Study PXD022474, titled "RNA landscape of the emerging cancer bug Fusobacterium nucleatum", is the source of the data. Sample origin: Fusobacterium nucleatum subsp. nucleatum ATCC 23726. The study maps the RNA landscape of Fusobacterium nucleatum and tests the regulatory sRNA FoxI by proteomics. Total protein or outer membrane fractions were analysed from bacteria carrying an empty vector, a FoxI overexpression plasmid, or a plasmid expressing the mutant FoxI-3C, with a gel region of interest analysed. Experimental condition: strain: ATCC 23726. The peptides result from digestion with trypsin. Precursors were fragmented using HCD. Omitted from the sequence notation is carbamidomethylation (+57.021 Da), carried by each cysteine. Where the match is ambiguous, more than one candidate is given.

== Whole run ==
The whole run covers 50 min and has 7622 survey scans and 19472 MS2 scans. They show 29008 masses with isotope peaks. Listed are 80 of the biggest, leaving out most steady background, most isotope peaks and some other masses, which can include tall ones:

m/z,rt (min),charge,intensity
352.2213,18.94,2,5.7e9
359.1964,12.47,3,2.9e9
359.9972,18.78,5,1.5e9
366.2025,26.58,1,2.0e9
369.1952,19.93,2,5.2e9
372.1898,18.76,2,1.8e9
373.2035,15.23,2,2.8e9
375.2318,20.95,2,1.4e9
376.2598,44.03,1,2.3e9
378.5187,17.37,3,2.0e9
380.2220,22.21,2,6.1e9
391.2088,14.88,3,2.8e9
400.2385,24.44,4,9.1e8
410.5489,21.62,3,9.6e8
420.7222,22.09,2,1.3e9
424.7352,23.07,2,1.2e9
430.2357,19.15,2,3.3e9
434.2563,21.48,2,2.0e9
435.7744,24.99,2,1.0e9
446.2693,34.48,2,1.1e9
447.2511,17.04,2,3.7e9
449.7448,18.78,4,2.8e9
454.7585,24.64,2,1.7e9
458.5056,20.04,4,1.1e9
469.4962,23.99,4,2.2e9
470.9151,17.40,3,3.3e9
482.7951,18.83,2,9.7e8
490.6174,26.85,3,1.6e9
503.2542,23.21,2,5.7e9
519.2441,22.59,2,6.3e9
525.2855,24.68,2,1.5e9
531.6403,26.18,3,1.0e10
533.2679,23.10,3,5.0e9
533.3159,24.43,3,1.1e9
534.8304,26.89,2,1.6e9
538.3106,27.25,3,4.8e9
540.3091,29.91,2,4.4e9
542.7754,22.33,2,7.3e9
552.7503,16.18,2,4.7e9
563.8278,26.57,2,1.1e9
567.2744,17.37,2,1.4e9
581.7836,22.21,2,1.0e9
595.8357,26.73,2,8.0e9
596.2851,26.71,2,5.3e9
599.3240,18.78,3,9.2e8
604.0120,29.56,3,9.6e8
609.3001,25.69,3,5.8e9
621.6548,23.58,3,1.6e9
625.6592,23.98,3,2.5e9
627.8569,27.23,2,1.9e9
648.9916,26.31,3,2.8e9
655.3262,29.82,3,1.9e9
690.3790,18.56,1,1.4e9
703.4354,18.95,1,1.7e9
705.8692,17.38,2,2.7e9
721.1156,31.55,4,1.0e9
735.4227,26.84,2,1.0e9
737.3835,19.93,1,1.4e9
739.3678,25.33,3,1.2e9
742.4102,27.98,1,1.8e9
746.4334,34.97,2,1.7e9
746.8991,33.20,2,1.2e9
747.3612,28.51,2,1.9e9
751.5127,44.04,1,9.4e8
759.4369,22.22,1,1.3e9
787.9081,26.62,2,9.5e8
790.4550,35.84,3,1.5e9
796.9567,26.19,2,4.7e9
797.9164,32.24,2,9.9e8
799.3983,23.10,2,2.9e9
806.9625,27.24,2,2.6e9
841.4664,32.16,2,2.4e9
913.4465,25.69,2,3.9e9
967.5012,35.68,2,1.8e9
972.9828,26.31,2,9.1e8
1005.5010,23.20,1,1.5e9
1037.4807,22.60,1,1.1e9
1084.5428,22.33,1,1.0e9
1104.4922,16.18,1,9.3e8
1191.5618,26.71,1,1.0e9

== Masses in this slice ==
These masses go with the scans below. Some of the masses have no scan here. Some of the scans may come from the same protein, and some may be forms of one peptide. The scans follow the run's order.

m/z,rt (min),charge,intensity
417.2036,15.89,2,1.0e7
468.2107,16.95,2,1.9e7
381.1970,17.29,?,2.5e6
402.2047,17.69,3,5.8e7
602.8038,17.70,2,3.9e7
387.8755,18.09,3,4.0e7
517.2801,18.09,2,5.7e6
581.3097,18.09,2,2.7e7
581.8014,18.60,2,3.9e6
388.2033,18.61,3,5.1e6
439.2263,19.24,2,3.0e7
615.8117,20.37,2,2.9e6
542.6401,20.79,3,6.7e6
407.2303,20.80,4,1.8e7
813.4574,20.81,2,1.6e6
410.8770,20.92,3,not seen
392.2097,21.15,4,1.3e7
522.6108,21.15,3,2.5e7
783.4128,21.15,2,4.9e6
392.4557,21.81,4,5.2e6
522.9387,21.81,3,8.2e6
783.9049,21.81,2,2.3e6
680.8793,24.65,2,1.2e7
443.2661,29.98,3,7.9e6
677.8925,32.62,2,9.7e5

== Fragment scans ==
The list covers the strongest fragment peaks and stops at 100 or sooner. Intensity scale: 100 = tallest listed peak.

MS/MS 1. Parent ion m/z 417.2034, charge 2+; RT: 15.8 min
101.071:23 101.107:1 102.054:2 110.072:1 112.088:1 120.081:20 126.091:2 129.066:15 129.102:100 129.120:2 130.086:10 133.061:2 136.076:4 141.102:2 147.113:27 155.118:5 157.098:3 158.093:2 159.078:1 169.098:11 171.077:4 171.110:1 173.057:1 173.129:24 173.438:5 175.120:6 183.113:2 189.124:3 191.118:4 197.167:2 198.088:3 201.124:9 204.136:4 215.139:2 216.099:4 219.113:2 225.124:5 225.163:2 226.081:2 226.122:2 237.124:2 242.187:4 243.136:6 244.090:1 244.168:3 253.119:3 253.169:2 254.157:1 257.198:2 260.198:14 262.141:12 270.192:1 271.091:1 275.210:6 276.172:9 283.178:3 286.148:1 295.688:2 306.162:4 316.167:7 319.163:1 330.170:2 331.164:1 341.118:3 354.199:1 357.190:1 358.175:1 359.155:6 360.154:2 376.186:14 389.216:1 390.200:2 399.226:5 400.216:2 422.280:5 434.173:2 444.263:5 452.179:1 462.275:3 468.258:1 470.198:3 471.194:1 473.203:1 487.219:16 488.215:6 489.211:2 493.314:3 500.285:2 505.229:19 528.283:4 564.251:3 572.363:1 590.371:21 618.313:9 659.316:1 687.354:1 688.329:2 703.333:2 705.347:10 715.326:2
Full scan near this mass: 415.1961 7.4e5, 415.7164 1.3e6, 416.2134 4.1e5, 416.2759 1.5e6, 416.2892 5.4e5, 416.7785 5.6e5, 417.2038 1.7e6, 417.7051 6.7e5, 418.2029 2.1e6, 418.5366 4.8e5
ID: GASLENDK
Match probability: 99%
Other candidates: n/a
Fragment annotation: a2 = 101.071, immonium K = 101.107, immonium E = 102.054, b2 = 129.066, y1-H2O = 129.102, y1-NH3 = 130.086, y1 = 147.113, b3-H2O = 198.088, b3 = 216.099, y4^2 = 253.119, y2 = 262.141, int SLE = 330.170, y3-H2O = 358.175, y3-NH3 = 359.155, y3 = 376.186, y4-H2O = 487.219, y4 = 505.229, y5 = 618.313, y6-NH3 = 688.329, y6 = 705.347

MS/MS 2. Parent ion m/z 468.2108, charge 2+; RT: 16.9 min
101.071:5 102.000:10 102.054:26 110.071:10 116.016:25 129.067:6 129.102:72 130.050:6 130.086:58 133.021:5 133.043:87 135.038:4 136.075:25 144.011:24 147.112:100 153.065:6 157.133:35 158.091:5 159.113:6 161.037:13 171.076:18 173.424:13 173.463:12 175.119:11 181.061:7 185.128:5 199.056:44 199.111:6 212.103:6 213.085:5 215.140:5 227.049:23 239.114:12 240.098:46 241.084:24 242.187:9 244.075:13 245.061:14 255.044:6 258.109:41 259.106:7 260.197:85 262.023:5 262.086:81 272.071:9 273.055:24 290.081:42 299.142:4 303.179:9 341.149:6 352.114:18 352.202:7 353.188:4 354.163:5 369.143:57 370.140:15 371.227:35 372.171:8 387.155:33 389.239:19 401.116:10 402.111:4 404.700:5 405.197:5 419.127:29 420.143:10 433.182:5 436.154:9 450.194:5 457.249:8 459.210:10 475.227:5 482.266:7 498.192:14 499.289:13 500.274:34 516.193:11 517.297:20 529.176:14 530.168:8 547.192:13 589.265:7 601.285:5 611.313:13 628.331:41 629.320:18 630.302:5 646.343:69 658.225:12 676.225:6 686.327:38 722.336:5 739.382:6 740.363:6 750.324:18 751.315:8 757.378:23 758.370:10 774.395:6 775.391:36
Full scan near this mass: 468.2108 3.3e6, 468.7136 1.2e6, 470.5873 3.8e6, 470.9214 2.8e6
ID: CEEQELK
Match probability: 99%
Other candidates: n/a
Fragment annotation: immonium Q = 101.071, immonium E = 102.054, y1-H2O = 129.102, y1-NH3 = 130.086, a1 = 133.043, y1 = 147.112, int EQ-H2O = 240.098, y2-H2O = 242.187, int EQ = 258.109, y2 = 260.197, a2 = 262.086, b2-H2O = 272.071, b2 = 290.081, int EEQ-H2O = 369.143, y3-H2O = 371.227, int EEQ = 387.155, y3 = 389.239, b3-H2O = 401.116, b3 = 419.127, precursor-H2O^2 = 459.210, y4-H2O = 499.289, y4-NH3 = 500.274, int EEQE = 516.193, y4 = 517.297, b4-H2O = 529.176, b4 = 547.192, y5-H2O = 628.331, y5-NH3 = 629.320, y5 = 646.343, b5-H2O = 658.225, b5 = 676.225, y6-H2O = 757.378, y6-NH3 = 758.370, y6 = 775.391

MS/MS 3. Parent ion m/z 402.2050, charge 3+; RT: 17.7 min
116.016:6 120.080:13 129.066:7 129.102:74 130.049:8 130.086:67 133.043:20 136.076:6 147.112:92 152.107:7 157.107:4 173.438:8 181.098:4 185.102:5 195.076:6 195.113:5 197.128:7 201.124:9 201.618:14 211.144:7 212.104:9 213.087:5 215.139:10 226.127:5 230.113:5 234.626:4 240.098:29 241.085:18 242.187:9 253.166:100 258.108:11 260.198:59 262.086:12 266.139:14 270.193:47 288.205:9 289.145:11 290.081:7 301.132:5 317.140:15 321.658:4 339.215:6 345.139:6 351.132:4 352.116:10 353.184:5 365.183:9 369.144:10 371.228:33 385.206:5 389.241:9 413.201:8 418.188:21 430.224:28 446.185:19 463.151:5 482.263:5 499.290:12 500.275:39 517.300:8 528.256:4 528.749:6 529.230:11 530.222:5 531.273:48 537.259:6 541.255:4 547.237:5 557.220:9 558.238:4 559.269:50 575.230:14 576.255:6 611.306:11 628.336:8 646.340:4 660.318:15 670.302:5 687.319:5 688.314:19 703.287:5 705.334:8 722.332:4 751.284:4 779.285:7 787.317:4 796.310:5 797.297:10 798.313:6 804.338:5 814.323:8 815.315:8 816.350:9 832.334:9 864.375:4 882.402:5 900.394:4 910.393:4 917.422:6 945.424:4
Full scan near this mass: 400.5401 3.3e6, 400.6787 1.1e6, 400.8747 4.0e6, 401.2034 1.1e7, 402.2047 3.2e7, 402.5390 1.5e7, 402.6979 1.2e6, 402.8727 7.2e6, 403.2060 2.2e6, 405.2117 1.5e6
Against scan 2, the neutral mass is about 269.19 Da heavier. The peaks in common include that scan's y1, y2, y3, y4 and y5. Shifted by that mass: scan 2's b2 to 559.269 (b4 here), b3 to 688.314 (b5 here), b5 to 945.424 (b7 here).
ID: LRCEEQELK
Match probability: 99%
Other candidates: n/a
Fragment annotation: y1-H2O = 129.102, y1-NH3 = 130.086, immonium C(cam) = 133.043, y1 = 147.112, int EQ-CO = 230.113, int EQ-H2O = 240.098, y2-H2O = 242.187, b2-NH3 = 253.166, int EQ = 258.108, y2 = 260.198, int CE-CO = 262.086, b2 = 270.193, int RC-CO = 289.145, int CE = 290.081, int RC = 317.140, y3-H2O = 371.228, y3 = 389.241, b3-NH3 = 413.201, b3 = 430.224, int RCE = 446.185, y4-H2O = 499.290, y4-NH3 = 500.275, y4 = 517.300, a4 = 531.273, y8-H2O^2 = 537.259, b4-H2O = 541.255, b4 = 559.269, int RCEE = 575.230, y5-H2O = 628.336, y5 = 646.340, a5 = 660.318, b5-H2O = 670.302, b5 = 688.314, a7 = 917.422, b7 = 945.424

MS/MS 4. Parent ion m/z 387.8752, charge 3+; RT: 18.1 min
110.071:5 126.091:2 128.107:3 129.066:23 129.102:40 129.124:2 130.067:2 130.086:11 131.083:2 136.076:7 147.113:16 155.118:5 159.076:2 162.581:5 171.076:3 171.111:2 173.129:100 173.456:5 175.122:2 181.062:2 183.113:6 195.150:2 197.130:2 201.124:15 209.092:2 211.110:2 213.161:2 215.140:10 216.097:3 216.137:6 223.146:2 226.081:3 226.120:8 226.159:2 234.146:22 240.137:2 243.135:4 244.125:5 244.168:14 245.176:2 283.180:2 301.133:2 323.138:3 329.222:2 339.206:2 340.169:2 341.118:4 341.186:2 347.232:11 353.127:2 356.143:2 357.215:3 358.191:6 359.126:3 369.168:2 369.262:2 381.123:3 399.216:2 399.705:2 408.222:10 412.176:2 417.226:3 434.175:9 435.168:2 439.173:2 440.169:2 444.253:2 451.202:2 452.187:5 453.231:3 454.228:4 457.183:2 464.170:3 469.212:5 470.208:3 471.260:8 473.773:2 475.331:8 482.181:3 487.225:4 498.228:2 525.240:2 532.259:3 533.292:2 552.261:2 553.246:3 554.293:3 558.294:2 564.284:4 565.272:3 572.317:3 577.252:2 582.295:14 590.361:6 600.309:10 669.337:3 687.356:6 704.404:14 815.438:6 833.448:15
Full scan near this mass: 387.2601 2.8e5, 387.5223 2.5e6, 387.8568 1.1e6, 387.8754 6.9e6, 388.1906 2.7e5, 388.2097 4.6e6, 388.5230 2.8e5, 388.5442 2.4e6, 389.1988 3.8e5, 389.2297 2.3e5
Relative to scan 1, this peptide measures about 328.21 Da heavier. Shared peaks include that scan's b2, b3 and y1. Shifted by that mass, divided by the ion's charge: that scan's y2 to 590.361 (y5 here), y3 to 704.404 (y6 here), y4 to 833.448 (y7 here), y4^2 to 417.226 (y7^2 here).
ID: GASLENDKISK
Match probability: 99%
Other candidates: n/a
Fragment annotation: b2 = 129.066, y1-H2O = 129.102, b2 isotope = 130.067, y1-NH3 = 130.086, y1 = 147.113, b3 = 216.097, y2-H2O = 216.137, y2 = 234.146, y3-H2O = 329.222, y3 = 347.232, int DKI = 357.215, int END = 359.126, y7-H2O^2 = 408.222, y7^2 = 417.226, int DKIS = 444.253, int NDKI = 471.260, y8^2 = 473.773, y4 = 475.331, y5 = 590.361, y6-NH3 = 687.356, y6 = 704.404, y7-H2O = 815.438, y7 = 833.448

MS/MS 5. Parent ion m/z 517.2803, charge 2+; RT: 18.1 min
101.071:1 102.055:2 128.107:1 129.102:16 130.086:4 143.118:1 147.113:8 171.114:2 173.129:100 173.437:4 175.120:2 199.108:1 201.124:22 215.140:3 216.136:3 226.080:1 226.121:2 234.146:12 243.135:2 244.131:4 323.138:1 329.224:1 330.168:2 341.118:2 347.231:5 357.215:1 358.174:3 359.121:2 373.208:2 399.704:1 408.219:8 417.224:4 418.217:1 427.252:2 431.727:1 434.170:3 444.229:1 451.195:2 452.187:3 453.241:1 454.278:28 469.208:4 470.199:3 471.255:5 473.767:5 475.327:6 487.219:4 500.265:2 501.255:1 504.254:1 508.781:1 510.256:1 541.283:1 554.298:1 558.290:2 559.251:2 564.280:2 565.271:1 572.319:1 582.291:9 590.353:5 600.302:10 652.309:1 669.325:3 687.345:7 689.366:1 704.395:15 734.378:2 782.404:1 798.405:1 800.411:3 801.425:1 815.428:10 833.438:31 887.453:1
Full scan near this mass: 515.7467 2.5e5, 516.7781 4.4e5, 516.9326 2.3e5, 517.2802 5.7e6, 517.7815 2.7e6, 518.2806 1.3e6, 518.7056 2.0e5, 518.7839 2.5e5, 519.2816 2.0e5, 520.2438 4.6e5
Compared with scan 4, the neutral mass is about 128.06 Da lighter. The two peak together, so the shorter may have broken off the longer in the ion source. Recurring here: that scan's y2, y3, y4, y5, y6, y7, y7^2 and y8^2.
ID: SLENDKISK
Match probability: 99%
Other candidates: n/a
Fragment annotation: immonium E = 102.055, y1-H2O = 129.102, y1-NH3 = 130.086, y1 = 147.113, a2 = 173.129, b2 = 201.124, int LE-CO = 215.140, y2-H2O = 216.136, y2 = 234.146, int LE = 243.135, int DK = 244.131, y3-H2O = 329.224, b3 = 330.168, y3 = 347.231, int DKI = 357.215, int NDK = 358.174, int END = 359.121, y7-H2O^2 = 408.219, y7^2 = 417.224, b8^2 = 444.229, int NDKI = 471.255, y8^2 = 473.767, y4 = 475.327, int ENDK = 487.219, y5 = 590.353, b6-H2O = 669.325, y6 = 704.395, b7-H2O = 782.404, b7 = 800.411, y7-H2O = 815.428, y7 = 833.438, b8 = 887.453

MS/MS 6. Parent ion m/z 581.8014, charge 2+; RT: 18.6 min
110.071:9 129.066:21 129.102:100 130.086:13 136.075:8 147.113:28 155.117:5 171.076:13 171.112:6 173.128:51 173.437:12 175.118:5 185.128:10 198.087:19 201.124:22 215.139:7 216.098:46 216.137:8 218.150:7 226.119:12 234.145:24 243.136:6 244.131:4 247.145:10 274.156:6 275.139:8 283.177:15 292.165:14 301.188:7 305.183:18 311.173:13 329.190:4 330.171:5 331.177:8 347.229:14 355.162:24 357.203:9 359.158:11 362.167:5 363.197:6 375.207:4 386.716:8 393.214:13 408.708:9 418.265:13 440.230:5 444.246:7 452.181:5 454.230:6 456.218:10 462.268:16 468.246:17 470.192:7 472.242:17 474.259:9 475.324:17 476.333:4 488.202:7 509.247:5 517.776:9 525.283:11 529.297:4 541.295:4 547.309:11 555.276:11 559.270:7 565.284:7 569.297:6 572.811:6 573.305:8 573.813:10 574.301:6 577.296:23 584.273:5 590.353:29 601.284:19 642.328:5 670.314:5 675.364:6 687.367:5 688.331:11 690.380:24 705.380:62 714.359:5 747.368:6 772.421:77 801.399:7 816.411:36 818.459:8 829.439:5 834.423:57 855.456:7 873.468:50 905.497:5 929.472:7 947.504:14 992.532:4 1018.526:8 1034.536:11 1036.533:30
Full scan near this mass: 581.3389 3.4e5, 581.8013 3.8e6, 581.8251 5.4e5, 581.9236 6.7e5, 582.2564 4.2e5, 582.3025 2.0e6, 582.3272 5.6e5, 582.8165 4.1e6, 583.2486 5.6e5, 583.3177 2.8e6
Against scan 4, the neutral mass is about 0.98 Da heavier. Shared peaks include scan 4's b2, b3, y1, y2, y3, y4 and y5. Shifted by that mass, divided by the ion's charge: scan 4's y6 to 705.380, y7 to 834.423, y8^2 to 474.259.
ID: GASLEN(+0.98)DKISK
Match probability: 99%
Other candidates: n/a
Fragment annotation: b2 = 129.066, y1-H2O = 129.102, y1-NH3 = 130.086, y1 = 147.113, b3-H2O = 198.087, b3 = 216.098, y2-H2O = 216.137, y2 = 234.145, b4-H2O = 311.173, y3 = 347.229, int N(+0.98)DK = 359.158, y7-H2O^2 = 408.708, int DKIS = 444.246, int N(+0.98)DKI = 472.242, y8^2 = 474.259, y4 = 475.324, int EN(+0.98)DK = 488.202, y9^2 = 517.776, y5 = 590.353, y6-H2O = 687.367, y6 = 705.380, y7-H2O = 816.411, y7 = 834.423, y8 = 947.504, y9 = 1034.536

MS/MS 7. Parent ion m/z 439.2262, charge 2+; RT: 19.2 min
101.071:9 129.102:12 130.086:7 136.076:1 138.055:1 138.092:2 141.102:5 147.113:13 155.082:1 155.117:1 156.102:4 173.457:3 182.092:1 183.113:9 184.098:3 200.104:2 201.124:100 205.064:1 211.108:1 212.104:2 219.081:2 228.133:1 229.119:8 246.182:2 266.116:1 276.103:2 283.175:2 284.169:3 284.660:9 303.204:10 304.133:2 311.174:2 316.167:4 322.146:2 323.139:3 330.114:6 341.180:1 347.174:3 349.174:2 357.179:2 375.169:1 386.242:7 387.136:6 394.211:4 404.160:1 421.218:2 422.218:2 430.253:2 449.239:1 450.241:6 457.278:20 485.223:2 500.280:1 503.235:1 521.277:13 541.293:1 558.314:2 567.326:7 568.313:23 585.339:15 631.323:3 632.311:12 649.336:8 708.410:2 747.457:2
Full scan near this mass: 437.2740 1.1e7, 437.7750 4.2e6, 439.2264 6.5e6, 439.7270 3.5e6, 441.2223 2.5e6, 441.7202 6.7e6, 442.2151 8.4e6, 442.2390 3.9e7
ID: DLQAM(+15.99)GVK
Match probability: 99%
Other candidates: n/a
Fragment annotation: immonium Q = 101.071, y1-H2O = 129.102, y1-NH3 = 130.086, y1 = 147.113, int QA = 200.104, a2 = 201.124, int M(+15.99)G = 205.064, b2-H2O = 211.108, int AM(+15.99) = 219.081, b2 = 229.119, y2 = 246.182, int AM(+15.99)G = 276.103, y3 = 303.204, int M(+15.99)GV = 304.133, b3 = 357.179, int AM(+15.99)GV = 375.169, y4-CH4SO = 386.242, int QAM(+15.99)G = 404.160, y4 = 450.241, y5-CH4SO = 457.278, y5 = 521.277, y6-CH4SO = 585.339, y6-NH3 = 632.311, y6 = 649.336

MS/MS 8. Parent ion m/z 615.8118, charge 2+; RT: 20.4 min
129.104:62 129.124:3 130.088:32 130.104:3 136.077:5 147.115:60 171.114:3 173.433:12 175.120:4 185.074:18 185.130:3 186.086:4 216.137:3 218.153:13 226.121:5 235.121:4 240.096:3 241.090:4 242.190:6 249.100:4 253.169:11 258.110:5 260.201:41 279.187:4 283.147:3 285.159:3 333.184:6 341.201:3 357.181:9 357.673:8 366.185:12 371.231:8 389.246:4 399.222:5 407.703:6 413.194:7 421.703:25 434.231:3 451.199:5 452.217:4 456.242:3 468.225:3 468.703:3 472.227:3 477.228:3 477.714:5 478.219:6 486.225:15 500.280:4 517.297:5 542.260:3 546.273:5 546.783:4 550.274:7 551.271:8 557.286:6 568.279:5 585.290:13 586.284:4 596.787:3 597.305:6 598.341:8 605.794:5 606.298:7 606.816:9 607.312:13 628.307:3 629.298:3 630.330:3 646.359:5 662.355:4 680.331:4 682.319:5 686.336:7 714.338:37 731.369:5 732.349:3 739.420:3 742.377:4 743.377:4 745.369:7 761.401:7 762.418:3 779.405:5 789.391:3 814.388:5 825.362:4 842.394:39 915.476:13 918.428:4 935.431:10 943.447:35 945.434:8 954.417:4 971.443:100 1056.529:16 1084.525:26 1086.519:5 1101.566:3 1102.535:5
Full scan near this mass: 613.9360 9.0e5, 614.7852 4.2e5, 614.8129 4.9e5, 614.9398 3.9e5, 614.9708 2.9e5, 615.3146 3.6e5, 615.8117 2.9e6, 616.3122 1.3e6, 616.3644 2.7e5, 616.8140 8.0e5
Against scan 3, this peptide measures about 26.02 Da heavier. The peaks in common include scan 3's y1, y2 and y3. Shifted by that mass: that scan's b3 to 456.242, b4 to 585.290, b5 to 714.338, b7 to 971.443.
ID: (+26.02)-LRCEEQELK
Match probability: 90%
Other candidates: n/a
Fragment annotation: y1-H2O = 129.104, y1-NH3 = 130.088, y1 = 147.115, y2-H2O = 242.190, int EQ = 258.110, y2 = 260.201, b2-NH3 = 279.187, b5^2 = 357.673, y3-H2O = 371.231, y3 = 389.246, b6-NH3^2 = 413.194, b6^2 = 421.703, b3 = 456.242, y7^2 = 468.225, b7-NH3^2 = 477.714, b7-NH3^2 isotope = 478.219, b7^2 = 486.225, y4-NH3 = 500.280, y8^2 = 546.273, b4 = 585.290, precursor-H2O^2 = 606.816, precursor-NH3^2 = 607.312, y5 = 646.359, a5 = 686.336, b5 = 714.338, b6-NH3 = 825.362, b6 = 842.394, y7 = 935.431, a7 = 943.447, b7-NH3 = 954.417, b7 = 971.443, a8 = 1056.529, b8 = 1084.525

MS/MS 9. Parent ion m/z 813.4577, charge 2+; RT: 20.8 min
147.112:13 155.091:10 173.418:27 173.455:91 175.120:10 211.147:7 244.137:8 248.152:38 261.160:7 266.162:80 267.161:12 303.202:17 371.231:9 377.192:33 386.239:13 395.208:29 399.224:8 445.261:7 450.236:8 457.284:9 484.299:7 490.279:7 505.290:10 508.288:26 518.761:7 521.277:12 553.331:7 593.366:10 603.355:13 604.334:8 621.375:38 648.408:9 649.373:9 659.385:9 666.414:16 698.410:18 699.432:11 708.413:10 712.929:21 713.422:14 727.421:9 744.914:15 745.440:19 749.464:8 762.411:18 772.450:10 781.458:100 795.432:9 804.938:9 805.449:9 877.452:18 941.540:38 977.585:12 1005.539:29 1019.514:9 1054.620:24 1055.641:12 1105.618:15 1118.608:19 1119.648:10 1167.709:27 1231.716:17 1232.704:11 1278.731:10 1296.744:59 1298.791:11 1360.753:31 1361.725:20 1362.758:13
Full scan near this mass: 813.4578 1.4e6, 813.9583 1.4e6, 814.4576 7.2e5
Against scan 7, this peptide measures about 748.46 Da heavier. Recurring here: that scan's y1, y3, y4 and y5. Shifted by that mass: that scan's b2 to 977.585 (b8 here), b3 to 1105.618 (b9 here).
ID: HKELIKDLQAM(+15.99)GVK
Match probability: 99%
Other candidates: n/a
Fragment annotation: y1 = 147.112, b2-H2O = 248.152, b2 = 266.162, y3 = 303.202, int KEL = 371.231, b3-H2O = 377.192, y4-CH4SO = 386.239, b3 = 395.208, y4 = 450.236, b4-H2O = 490.279, b4 = 508.288, y5 = 521.277, b9^2 = 553.331, b5-H2O = 603.355, b5-NH3 = 604.334, b5 = 621.375, y13-CH4SO^2 = 712.929, y13^2 = 744.914, b6 = 749.464, y7 = 762.411, precursor-CH4SO^2 = 781.458, precursor-NH3^2 = 804.938, y8 = 877.452, y9-CH4SO = 941.540, b8 = 977.585, y9 = 1005.539, y10-CH4SO = 1054.620, b9 = 1105.618, y10 = 1118.608, y11-CH4SO = 1167.709, y11 = 1231.716, y12-CH4SO = 1296.744, y12 = 1360.753

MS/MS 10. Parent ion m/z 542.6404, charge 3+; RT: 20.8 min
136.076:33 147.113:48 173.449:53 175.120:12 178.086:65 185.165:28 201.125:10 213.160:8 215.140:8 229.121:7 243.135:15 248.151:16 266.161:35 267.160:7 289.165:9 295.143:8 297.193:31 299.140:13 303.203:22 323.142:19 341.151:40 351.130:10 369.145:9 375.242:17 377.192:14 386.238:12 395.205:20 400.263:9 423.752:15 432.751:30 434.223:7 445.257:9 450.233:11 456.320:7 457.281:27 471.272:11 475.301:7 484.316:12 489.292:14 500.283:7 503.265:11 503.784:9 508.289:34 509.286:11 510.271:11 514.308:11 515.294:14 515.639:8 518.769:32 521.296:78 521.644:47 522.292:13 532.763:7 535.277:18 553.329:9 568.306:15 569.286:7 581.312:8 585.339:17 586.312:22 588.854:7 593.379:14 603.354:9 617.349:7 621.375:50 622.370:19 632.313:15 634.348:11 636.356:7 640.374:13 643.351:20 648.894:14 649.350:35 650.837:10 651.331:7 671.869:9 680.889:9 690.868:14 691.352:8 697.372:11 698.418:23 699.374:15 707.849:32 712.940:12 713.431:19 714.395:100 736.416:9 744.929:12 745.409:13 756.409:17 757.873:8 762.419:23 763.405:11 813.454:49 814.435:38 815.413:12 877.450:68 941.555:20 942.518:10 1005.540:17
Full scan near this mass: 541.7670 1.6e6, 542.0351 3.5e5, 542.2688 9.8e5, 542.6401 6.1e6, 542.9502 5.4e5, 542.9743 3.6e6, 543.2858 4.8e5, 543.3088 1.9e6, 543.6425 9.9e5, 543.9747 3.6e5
Same neutral mass as scan 9, in a different charge state and at about the same time. Shared peaks include scan 9's b9^2, y1, y3, y4, y7, y8, y9 and y13^2.
ID: HKELIKDLQAM(+15.99)GVK
Match probability: 99%
Other candidates: n/a
Fragment annotation: y1 = 147.113, b2-H2O = 248.151, b2 = 266.161, y3 = 303.203, b6^2 = 375.242, b3-H2O = 377.192, y4-CH4SO = 386.238, b3 = 395.205, b7^2 = 432.751, y4 = 450.233, y5-CH4SO = 457.281, int KELI = 484.316, b8^2 = 489.292, b4 = 508.289, b9^2 = 553.329, y6-CH4SO = 585.339, a5 = 593.379, b5-H2O = 603.354, b5 = 621.375, y6-NH3 = 632.313, y12-H2O^2 = 671.869, b12^2 = 690.868, y7-CH4SO = 698.418, y13-NH3^2 = 736.416, y13^2 = 744.929, y7 = 762.419, precursor^2 = 813.454, y8 = 877.450, y9 = 1005.540

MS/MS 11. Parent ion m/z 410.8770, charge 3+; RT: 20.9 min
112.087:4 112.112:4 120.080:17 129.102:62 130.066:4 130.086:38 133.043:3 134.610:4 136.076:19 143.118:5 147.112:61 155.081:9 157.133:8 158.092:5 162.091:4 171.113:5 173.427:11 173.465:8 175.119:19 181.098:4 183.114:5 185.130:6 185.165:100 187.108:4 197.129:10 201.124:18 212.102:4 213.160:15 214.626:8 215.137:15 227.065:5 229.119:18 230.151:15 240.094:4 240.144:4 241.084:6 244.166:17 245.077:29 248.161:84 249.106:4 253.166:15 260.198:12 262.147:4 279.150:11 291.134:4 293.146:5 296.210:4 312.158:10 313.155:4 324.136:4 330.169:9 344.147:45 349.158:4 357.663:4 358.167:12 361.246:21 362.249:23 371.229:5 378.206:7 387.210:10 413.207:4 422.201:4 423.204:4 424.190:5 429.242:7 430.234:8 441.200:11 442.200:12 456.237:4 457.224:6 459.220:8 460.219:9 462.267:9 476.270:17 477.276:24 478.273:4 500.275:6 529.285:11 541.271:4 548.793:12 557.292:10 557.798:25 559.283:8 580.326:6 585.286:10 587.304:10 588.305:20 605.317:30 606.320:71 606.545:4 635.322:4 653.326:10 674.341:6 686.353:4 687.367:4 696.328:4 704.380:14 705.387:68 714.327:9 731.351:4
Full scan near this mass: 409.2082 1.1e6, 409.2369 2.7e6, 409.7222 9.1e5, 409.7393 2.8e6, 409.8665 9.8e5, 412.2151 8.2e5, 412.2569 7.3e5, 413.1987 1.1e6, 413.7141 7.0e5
ID: (+26.02)-LRCEEQELK
Match probability: 30%
Other candidates: n/a
Fragment annotation: immonium R-NH3 = 112.087, a1 = 112.112, y1-H2O = 129.102, y1-NH3 = 130.086, immonium C(cam) = 133.043, y1 = 147.112, y2 = 260.198, b4^2 = 293.146, b2 = 296.210, b5-NH3^2 = 349.158, b5^2 = 357.663, y3-H2O = 371.229, b3 = 456.237, y4-NH3 = 500.275, a4 = 557.292, b4 = 585.286, b5 = 714.327

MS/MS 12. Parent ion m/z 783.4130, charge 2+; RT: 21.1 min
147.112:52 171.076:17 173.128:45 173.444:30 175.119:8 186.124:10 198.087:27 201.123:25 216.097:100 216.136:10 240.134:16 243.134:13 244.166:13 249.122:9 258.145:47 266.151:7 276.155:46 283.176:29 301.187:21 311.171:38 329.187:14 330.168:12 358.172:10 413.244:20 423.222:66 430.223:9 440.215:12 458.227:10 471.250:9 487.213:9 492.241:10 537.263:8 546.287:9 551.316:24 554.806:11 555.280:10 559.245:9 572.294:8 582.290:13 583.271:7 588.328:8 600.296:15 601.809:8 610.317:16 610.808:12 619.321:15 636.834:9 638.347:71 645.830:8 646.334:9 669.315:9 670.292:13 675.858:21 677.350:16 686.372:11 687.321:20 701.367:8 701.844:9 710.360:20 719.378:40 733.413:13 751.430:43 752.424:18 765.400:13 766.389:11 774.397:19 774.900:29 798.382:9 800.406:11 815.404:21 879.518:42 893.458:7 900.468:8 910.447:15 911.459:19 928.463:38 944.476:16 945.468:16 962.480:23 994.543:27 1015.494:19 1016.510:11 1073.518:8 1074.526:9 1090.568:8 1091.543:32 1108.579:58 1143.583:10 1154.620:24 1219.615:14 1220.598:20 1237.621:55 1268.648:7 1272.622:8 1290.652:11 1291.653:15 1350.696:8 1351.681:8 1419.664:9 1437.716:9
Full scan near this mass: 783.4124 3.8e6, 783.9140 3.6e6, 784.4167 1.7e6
Relative to scan 4, the neutral mass is about 404.21 Da heavier. Recurring here: scan 4's b3 and y1. Shifted by that mass, divided by the ion's charge: that scan's y2 to 638.347 (y5 here), y3 to 751.430 (y6 here), y4 to 879.518 (y7 here), y7^2 to 619.321 (y10^2 here).
ID: GASLENDKISKFEK
Match probability: 99%
Other candidates: n/a
Fragment annotation: y1 = 147.112, int SL-CO = 173.128, b3-H2O = 198.087, int SL = 201.123, b3 = 216.097, int LE = 243.134, y2-H2O = 258.145, y2 = 276.155, a4 = 301.187, b4-H2O = 311.171, b4 = 329.187, int NDK = 358.172, y3 = 423.222, b5-H2O = 440.215, b5 = 458.227, int NDKI = 471.250, int ENDK = 487.213, int SKFE = 492.241, y9-NH3^2 = 546.287, y4 = 551.316, y9^2 = 554.806, b11^2 = 572.294, y10-H2O^2 = 610.317, y10-NH3^2 = 610.808, y10^2 = 619.321, b12-H2O^2 = 636.834, y5 = 638.347, b12^2 = 645.830, b12^2 isotope = 646.334, y11^2 = 675.858, b13-H2O^2 = 701.367, b13-NH3^2 = 701.844, b13^2 = 710.360, y12^2 = 719.378, y6-H2O = 733.413, y6 = 751.430, precursor-H2O^2 = 774.397, precursor-NH3^2 = 774.900, b8 = 815.404, y7 = 879.518, a9 = 900.468, b9-H2O = 910.447, b9-NH3 = 911.459, b9 = 928.463, y8 = 994.543, b10 = 1015.494, y9-H2O = 1090.568, y9 = 1108.579, b11 = 1143.583, y10-H2O = 1219.615, y10-NH3 = 1220.598, y10 = 1237.621, b12 = 1290.652, b12 isotope = 1291.653, y11 = 1350.696

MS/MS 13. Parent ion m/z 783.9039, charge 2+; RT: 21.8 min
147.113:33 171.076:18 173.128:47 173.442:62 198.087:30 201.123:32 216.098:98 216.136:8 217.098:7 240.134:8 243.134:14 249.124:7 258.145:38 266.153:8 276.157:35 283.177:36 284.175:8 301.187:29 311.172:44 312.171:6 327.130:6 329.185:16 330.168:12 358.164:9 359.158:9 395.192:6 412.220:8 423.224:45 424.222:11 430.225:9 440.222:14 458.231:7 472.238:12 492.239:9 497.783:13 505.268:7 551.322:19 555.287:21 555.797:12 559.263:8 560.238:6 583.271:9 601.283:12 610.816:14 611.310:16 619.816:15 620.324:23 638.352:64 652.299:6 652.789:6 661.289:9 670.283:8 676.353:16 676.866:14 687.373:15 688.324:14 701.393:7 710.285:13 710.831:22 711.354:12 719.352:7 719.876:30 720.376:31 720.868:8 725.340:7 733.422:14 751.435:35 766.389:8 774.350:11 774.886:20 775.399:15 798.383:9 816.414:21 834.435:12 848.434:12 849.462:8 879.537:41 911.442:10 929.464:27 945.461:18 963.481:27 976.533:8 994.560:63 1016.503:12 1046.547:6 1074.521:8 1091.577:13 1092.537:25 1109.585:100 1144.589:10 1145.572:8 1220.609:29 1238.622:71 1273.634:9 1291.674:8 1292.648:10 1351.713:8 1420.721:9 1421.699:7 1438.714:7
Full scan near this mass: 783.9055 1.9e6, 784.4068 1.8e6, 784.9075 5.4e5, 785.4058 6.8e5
Relative to scan 12, the neutral mass is about 0.98 Da heavier. Shared peaks include scan 12's y1, y2, y3, y4, y5, y6, y7 and y8. Shifted by that mass, divided by the ion's charge: scan 12's b9 to 929.464, b11 to 1144.589, y9 to 1109.585, y9^2 to 555.287, y10 to 1238.622.
ID: GASLEN(+0.98)DKISKFEK
Match probability: 99%
Other candidates: n/a
Fragment annotation: y1 = 147.113, int SL-CO = 173.128, b3-H2O = 198.087, int SL = 201.123, b3 = 216.098, int SK = 216.136, int LE = 243.134, y2-H2O = 258.145, y2 = 276.157, a4 = 301.187, b4-H2O = 311.172, b4 = 329.185, int SLE = 330.168, int LEN(+0.98) = 358.164, int N(+0.98)DK = 359.158, y3 = 423.224, b5-H2O = 440.222, b5 = 458.231, int N(+0.98)DKI = 472.238, y8^2 = 497.783, y4 = 551.322, y9^2 = 555.287, y10-H2O^2 = 610.816, y10-NH3^2 = 611.310, y10^2 = 619.816, y5 = 638.352, y11^2 = 676.353, y12-NH3^2 = 711.354, y12^2 = 719.876, y12^2 isotope = 720.376, y6-H2O = 733.422, y6 = 751.435, precursor-H2O^2 = 774.886, precursor-NH3^2 = 775.399, y7 = 879.537, b9-H2O = 911.442, b9 = 929.464, y8-H2O = 976.533, y8 = 994.560, b10 = 1016.503, y9-H2O = 1091.577, y9-NH3 = 1092.537, y9 = 1109.585, b11 = 1144.589, y10-H2O = 1220.609, y10 = 1238.622, b12-H2O = 1273.634, b12 = 1291.674, y11 = 1351.713, b13 = 1420.721, y12-NH3 = 1421.699, y12 = 1438.714

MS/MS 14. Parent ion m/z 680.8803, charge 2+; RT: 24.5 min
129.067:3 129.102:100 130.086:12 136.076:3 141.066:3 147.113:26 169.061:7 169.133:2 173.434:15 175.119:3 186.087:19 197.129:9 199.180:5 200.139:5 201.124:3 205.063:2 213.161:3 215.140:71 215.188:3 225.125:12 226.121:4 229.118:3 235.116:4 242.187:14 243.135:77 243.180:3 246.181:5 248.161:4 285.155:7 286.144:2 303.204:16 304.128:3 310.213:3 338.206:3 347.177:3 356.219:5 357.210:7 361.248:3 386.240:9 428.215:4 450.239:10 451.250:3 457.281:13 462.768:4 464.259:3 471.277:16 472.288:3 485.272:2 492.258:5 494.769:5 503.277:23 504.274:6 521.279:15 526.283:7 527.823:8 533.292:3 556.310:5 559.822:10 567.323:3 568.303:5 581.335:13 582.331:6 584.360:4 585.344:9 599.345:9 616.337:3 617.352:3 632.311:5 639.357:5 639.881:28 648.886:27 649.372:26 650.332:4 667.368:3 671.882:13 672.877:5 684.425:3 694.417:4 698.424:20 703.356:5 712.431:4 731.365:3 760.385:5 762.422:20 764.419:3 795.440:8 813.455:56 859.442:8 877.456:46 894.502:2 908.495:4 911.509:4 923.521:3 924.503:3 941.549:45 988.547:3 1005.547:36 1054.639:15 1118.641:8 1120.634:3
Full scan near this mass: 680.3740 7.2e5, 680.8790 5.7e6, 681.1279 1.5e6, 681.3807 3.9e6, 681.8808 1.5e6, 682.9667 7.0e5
Against scan 10, the neutral mass is about 265.15 Da lighter. Shared peaks include scan 10's y1, y3, y4, y7, y8 and y9. Moved by the same mass: that scan's b4 to 243.135 (b2 here), b5 to 356.219 (b3 here).
ID: ELIKDLQAM(+15.99)GVK
Match probability: 99%
Other candidates: n/a
Fragment annotation: y1-H2O = 129.102, y1-NH3 = 130.086, y1 = 147.113, int DL-CO = 201.124, a2 = 215.140, b2-H2O = 225.125, int DL = 229.118, int IK = 242.187, b2 = 243.135, y2 = 246.181, y3 = 303.204, b3-H2O = 338.206, b3 = 356.219, y4-CH4SO = 386.240, int DLQA = 428.215, y4 = 450.239, y5-CH4SO = 457.281, y9-CH4SO^2 = 471.277, int KDLQ = 485.272, y9-NH3^2 = 494.769, y9^2 = 503.277, y5 = 521.279, y10-CH4SO^2 = 527.823, y10^2 = 559.822, b5-H2O = 581.335, b5 = 599.345, y6-NH3 = 632.311, precursor-CH4SO^2 = 648.886, precursor-H2O^2 = 671.882, b6-H2O = 694.417, y7-CH4SO = 698.424, b6 = 712.431, y7 = 762.422, y8-CH4SO = 813.455, y8-H2O = 859.442, y8 = 877.456, b8-NH3 = 894.502, b8 = 911.509, y9-CH4SO = 941.549, y9 = 1005.547, y10 = 1118.641

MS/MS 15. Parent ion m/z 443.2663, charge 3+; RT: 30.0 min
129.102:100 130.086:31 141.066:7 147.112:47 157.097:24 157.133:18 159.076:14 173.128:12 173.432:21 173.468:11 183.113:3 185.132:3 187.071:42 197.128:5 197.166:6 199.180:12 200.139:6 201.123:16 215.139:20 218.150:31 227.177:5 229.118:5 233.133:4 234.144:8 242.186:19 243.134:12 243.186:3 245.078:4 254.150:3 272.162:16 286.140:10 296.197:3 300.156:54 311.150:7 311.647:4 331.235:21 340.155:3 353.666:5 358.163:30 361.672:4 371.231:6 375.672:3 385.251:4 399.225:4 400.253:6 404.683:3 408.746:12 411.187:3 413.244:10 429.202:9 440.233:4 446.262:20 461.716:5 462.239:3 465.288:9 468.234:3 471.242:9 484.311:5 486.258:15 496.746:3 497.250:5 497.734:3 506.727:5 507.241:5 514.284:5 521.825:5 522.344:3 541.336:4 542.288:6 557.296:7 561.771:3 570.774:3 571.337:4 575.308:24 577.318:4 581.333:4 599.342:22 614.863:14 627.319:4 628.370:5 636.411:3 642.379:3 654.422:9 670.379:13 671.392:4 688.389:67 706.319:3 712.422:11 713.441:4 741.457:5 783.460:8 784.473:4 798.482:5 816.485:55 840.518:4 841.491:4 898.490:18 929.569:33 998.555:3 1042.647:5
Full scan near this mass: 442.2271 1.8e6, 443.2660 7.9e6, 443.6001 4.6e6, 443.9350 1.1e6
ID: VGEILKLEDLAK
Match probability: 99%
Other candidates: n/a
Fragment annotation: a2 = 129.102, y1-NH3 = 130.086, y1 = 147.112, b2 = 157.097, int GE-CO = 159.076, int GE = 187.071, int IL-CO = 199.180, y2-H2O = 200.139, y2-NH3 = 201.123, int EI-CO = 215.139, y2 = 218.150, int IL = 227.177, int DL = 229.118, int LK = 242.186, int EI = 243.134, int ED = 245.078, b3 = 286.140, int GEI = 300.156, y3 = 331.235, int LED = 358.163, a4 = 371.231, b4 = 399.225, y7^2 = 408.746, int EDLA = 429.202, y4 = 446.262, y8^2 = 465.288, int LEDL = 471.242, int EILK = 484.311, int KLED = 486.258, y9^2 = 521.825, y5-H2O = 557.296, y5 = 575.308, y11^2 = 614.863, y6-H2O = 670.379, y6 = 688.389, y7-H2O = 798.482, y7 = 816.485, y8 = 929.569, y9 = 1042.647

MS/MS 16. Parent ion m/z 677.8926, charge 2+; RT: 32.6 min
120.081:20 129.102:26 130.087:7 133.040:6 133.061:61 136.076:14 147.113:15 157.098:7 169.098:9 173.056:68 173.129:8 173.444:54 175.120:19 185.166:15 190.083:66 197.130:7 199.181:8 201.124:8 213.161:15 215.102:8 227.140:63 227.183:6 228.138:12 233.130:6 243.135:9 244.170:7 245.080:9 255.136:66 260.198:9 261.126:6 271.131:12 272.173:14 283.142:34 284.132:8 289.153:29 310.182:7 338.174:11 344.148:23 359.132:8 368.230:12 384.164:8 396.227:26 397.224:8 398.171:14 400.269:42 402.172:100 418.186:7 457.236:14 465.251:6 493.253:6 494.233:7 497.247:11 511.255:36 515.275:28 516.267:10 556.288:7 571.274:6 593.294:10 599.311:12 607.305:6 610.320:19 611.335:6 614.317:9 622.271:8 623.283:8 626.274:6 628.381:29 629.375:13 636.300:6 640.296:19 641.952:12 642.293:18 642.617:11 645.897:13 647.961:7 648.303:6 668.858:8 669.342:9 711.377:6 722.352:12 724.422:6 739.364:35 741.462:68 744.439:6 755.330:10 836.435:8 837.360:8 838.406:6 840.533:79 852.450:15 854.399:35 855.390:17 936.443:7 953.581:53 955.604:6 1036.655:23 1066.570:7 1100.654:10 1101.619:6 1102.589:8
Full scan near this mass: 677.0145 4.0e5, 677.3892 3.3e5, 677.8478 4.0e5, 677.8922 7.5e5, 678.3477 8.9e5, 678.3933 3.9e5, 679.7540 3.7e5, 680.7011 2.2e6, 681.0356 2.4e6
ID: (+26.02)-DLM(+15.99)IVILDKPR
Match probability: 70%
Other candidates: n/a
Fragment annotation: y1 = 175.120, a2 = 227.140, b2 = 255.136, y2 = 272.173, b3-CH4SO = 338.174, b3-H2O = 384.164, y3 = 400.269, b3 = 402.172, b4-H2O = 497.247, y5 = 628.381, precursor-CH4SO^2 = 645.897, y6 = 741.462, y7 = 840.533, y9-CH4SO = 1036.655, y9 = 1100.654

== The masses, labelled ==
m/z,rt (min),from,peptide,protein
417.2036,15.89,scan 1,GASLENDK,glpX
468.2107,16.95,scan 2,CEEQELK,glpX
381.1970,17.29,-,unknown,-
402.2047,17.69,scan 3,LRCEEQELK,glpX
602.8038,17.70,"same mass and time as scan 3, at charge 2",LRCEEQELK,glpX
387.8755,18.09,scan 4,GASLENDKISK,glpX
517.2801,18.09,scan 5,SLENDKISK,glpX
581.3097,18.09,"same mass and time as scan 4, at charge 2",GASLENDKISK,glpX
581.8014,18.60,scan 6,GASLEN(+0.98)DKISK,glpX
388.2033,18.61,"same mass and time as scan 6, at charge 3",GASLEN(+0.98)DKISK,glpX
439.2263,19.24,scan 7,DLQAM(+15.99)GVK,glpX
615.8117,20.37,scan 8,(+26.02)-LRCEEQELK,glpX
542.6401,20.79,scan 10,HKELIKDLQAM(+15.99)GVK,glpX
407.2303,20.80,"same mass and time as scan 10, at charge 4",HKELIKDLQAM(+15.99)GVK,glpX
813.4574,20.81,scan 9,HKELIKDLQAM(+15.99)GVK,glpX
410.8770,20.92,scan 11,(+26.02)-LRCEEQELK (only a guess),"glpX, if the peptide is right"
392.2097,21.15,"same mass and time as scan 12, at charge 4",GASLENDKISKFEK,glpX
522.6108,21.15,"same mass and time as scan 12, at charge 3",GASLENDKISKFEK,glpX
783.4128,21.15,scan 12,GASLENDKISKFEK,glpX
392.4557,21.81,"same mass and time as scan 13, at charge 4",GASLEN(+0.98)DKISKFEK,glpX
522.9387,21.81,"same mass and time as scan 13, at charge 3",GASLEN(+0.98)DKISKFEK,glpX
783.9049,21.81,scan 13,GASLEN(+0.98)DKISKFEK,glpX
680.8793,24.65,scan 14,ELIKDLQAM(+15.99)GVK,glpX
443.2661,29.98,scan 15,VGEILKLEDLAK,glpX
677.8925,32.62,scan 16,(+26.02)-DLM(+15.99)IVILDKPR (uncertain),"glpX, if the peptide is right"

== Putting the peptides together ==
- Scans 1, 2, 3, 4, 5, 6, 7, 8, 9, 10, 12, 13, 14 and 15: 10 peptides of Fructose-1,6-bisphosphatase (glpX, D5RCD7). These scans cover residues 177-190 and 250-284 of its 346 residues. Scans 11 and 16 may belong here too.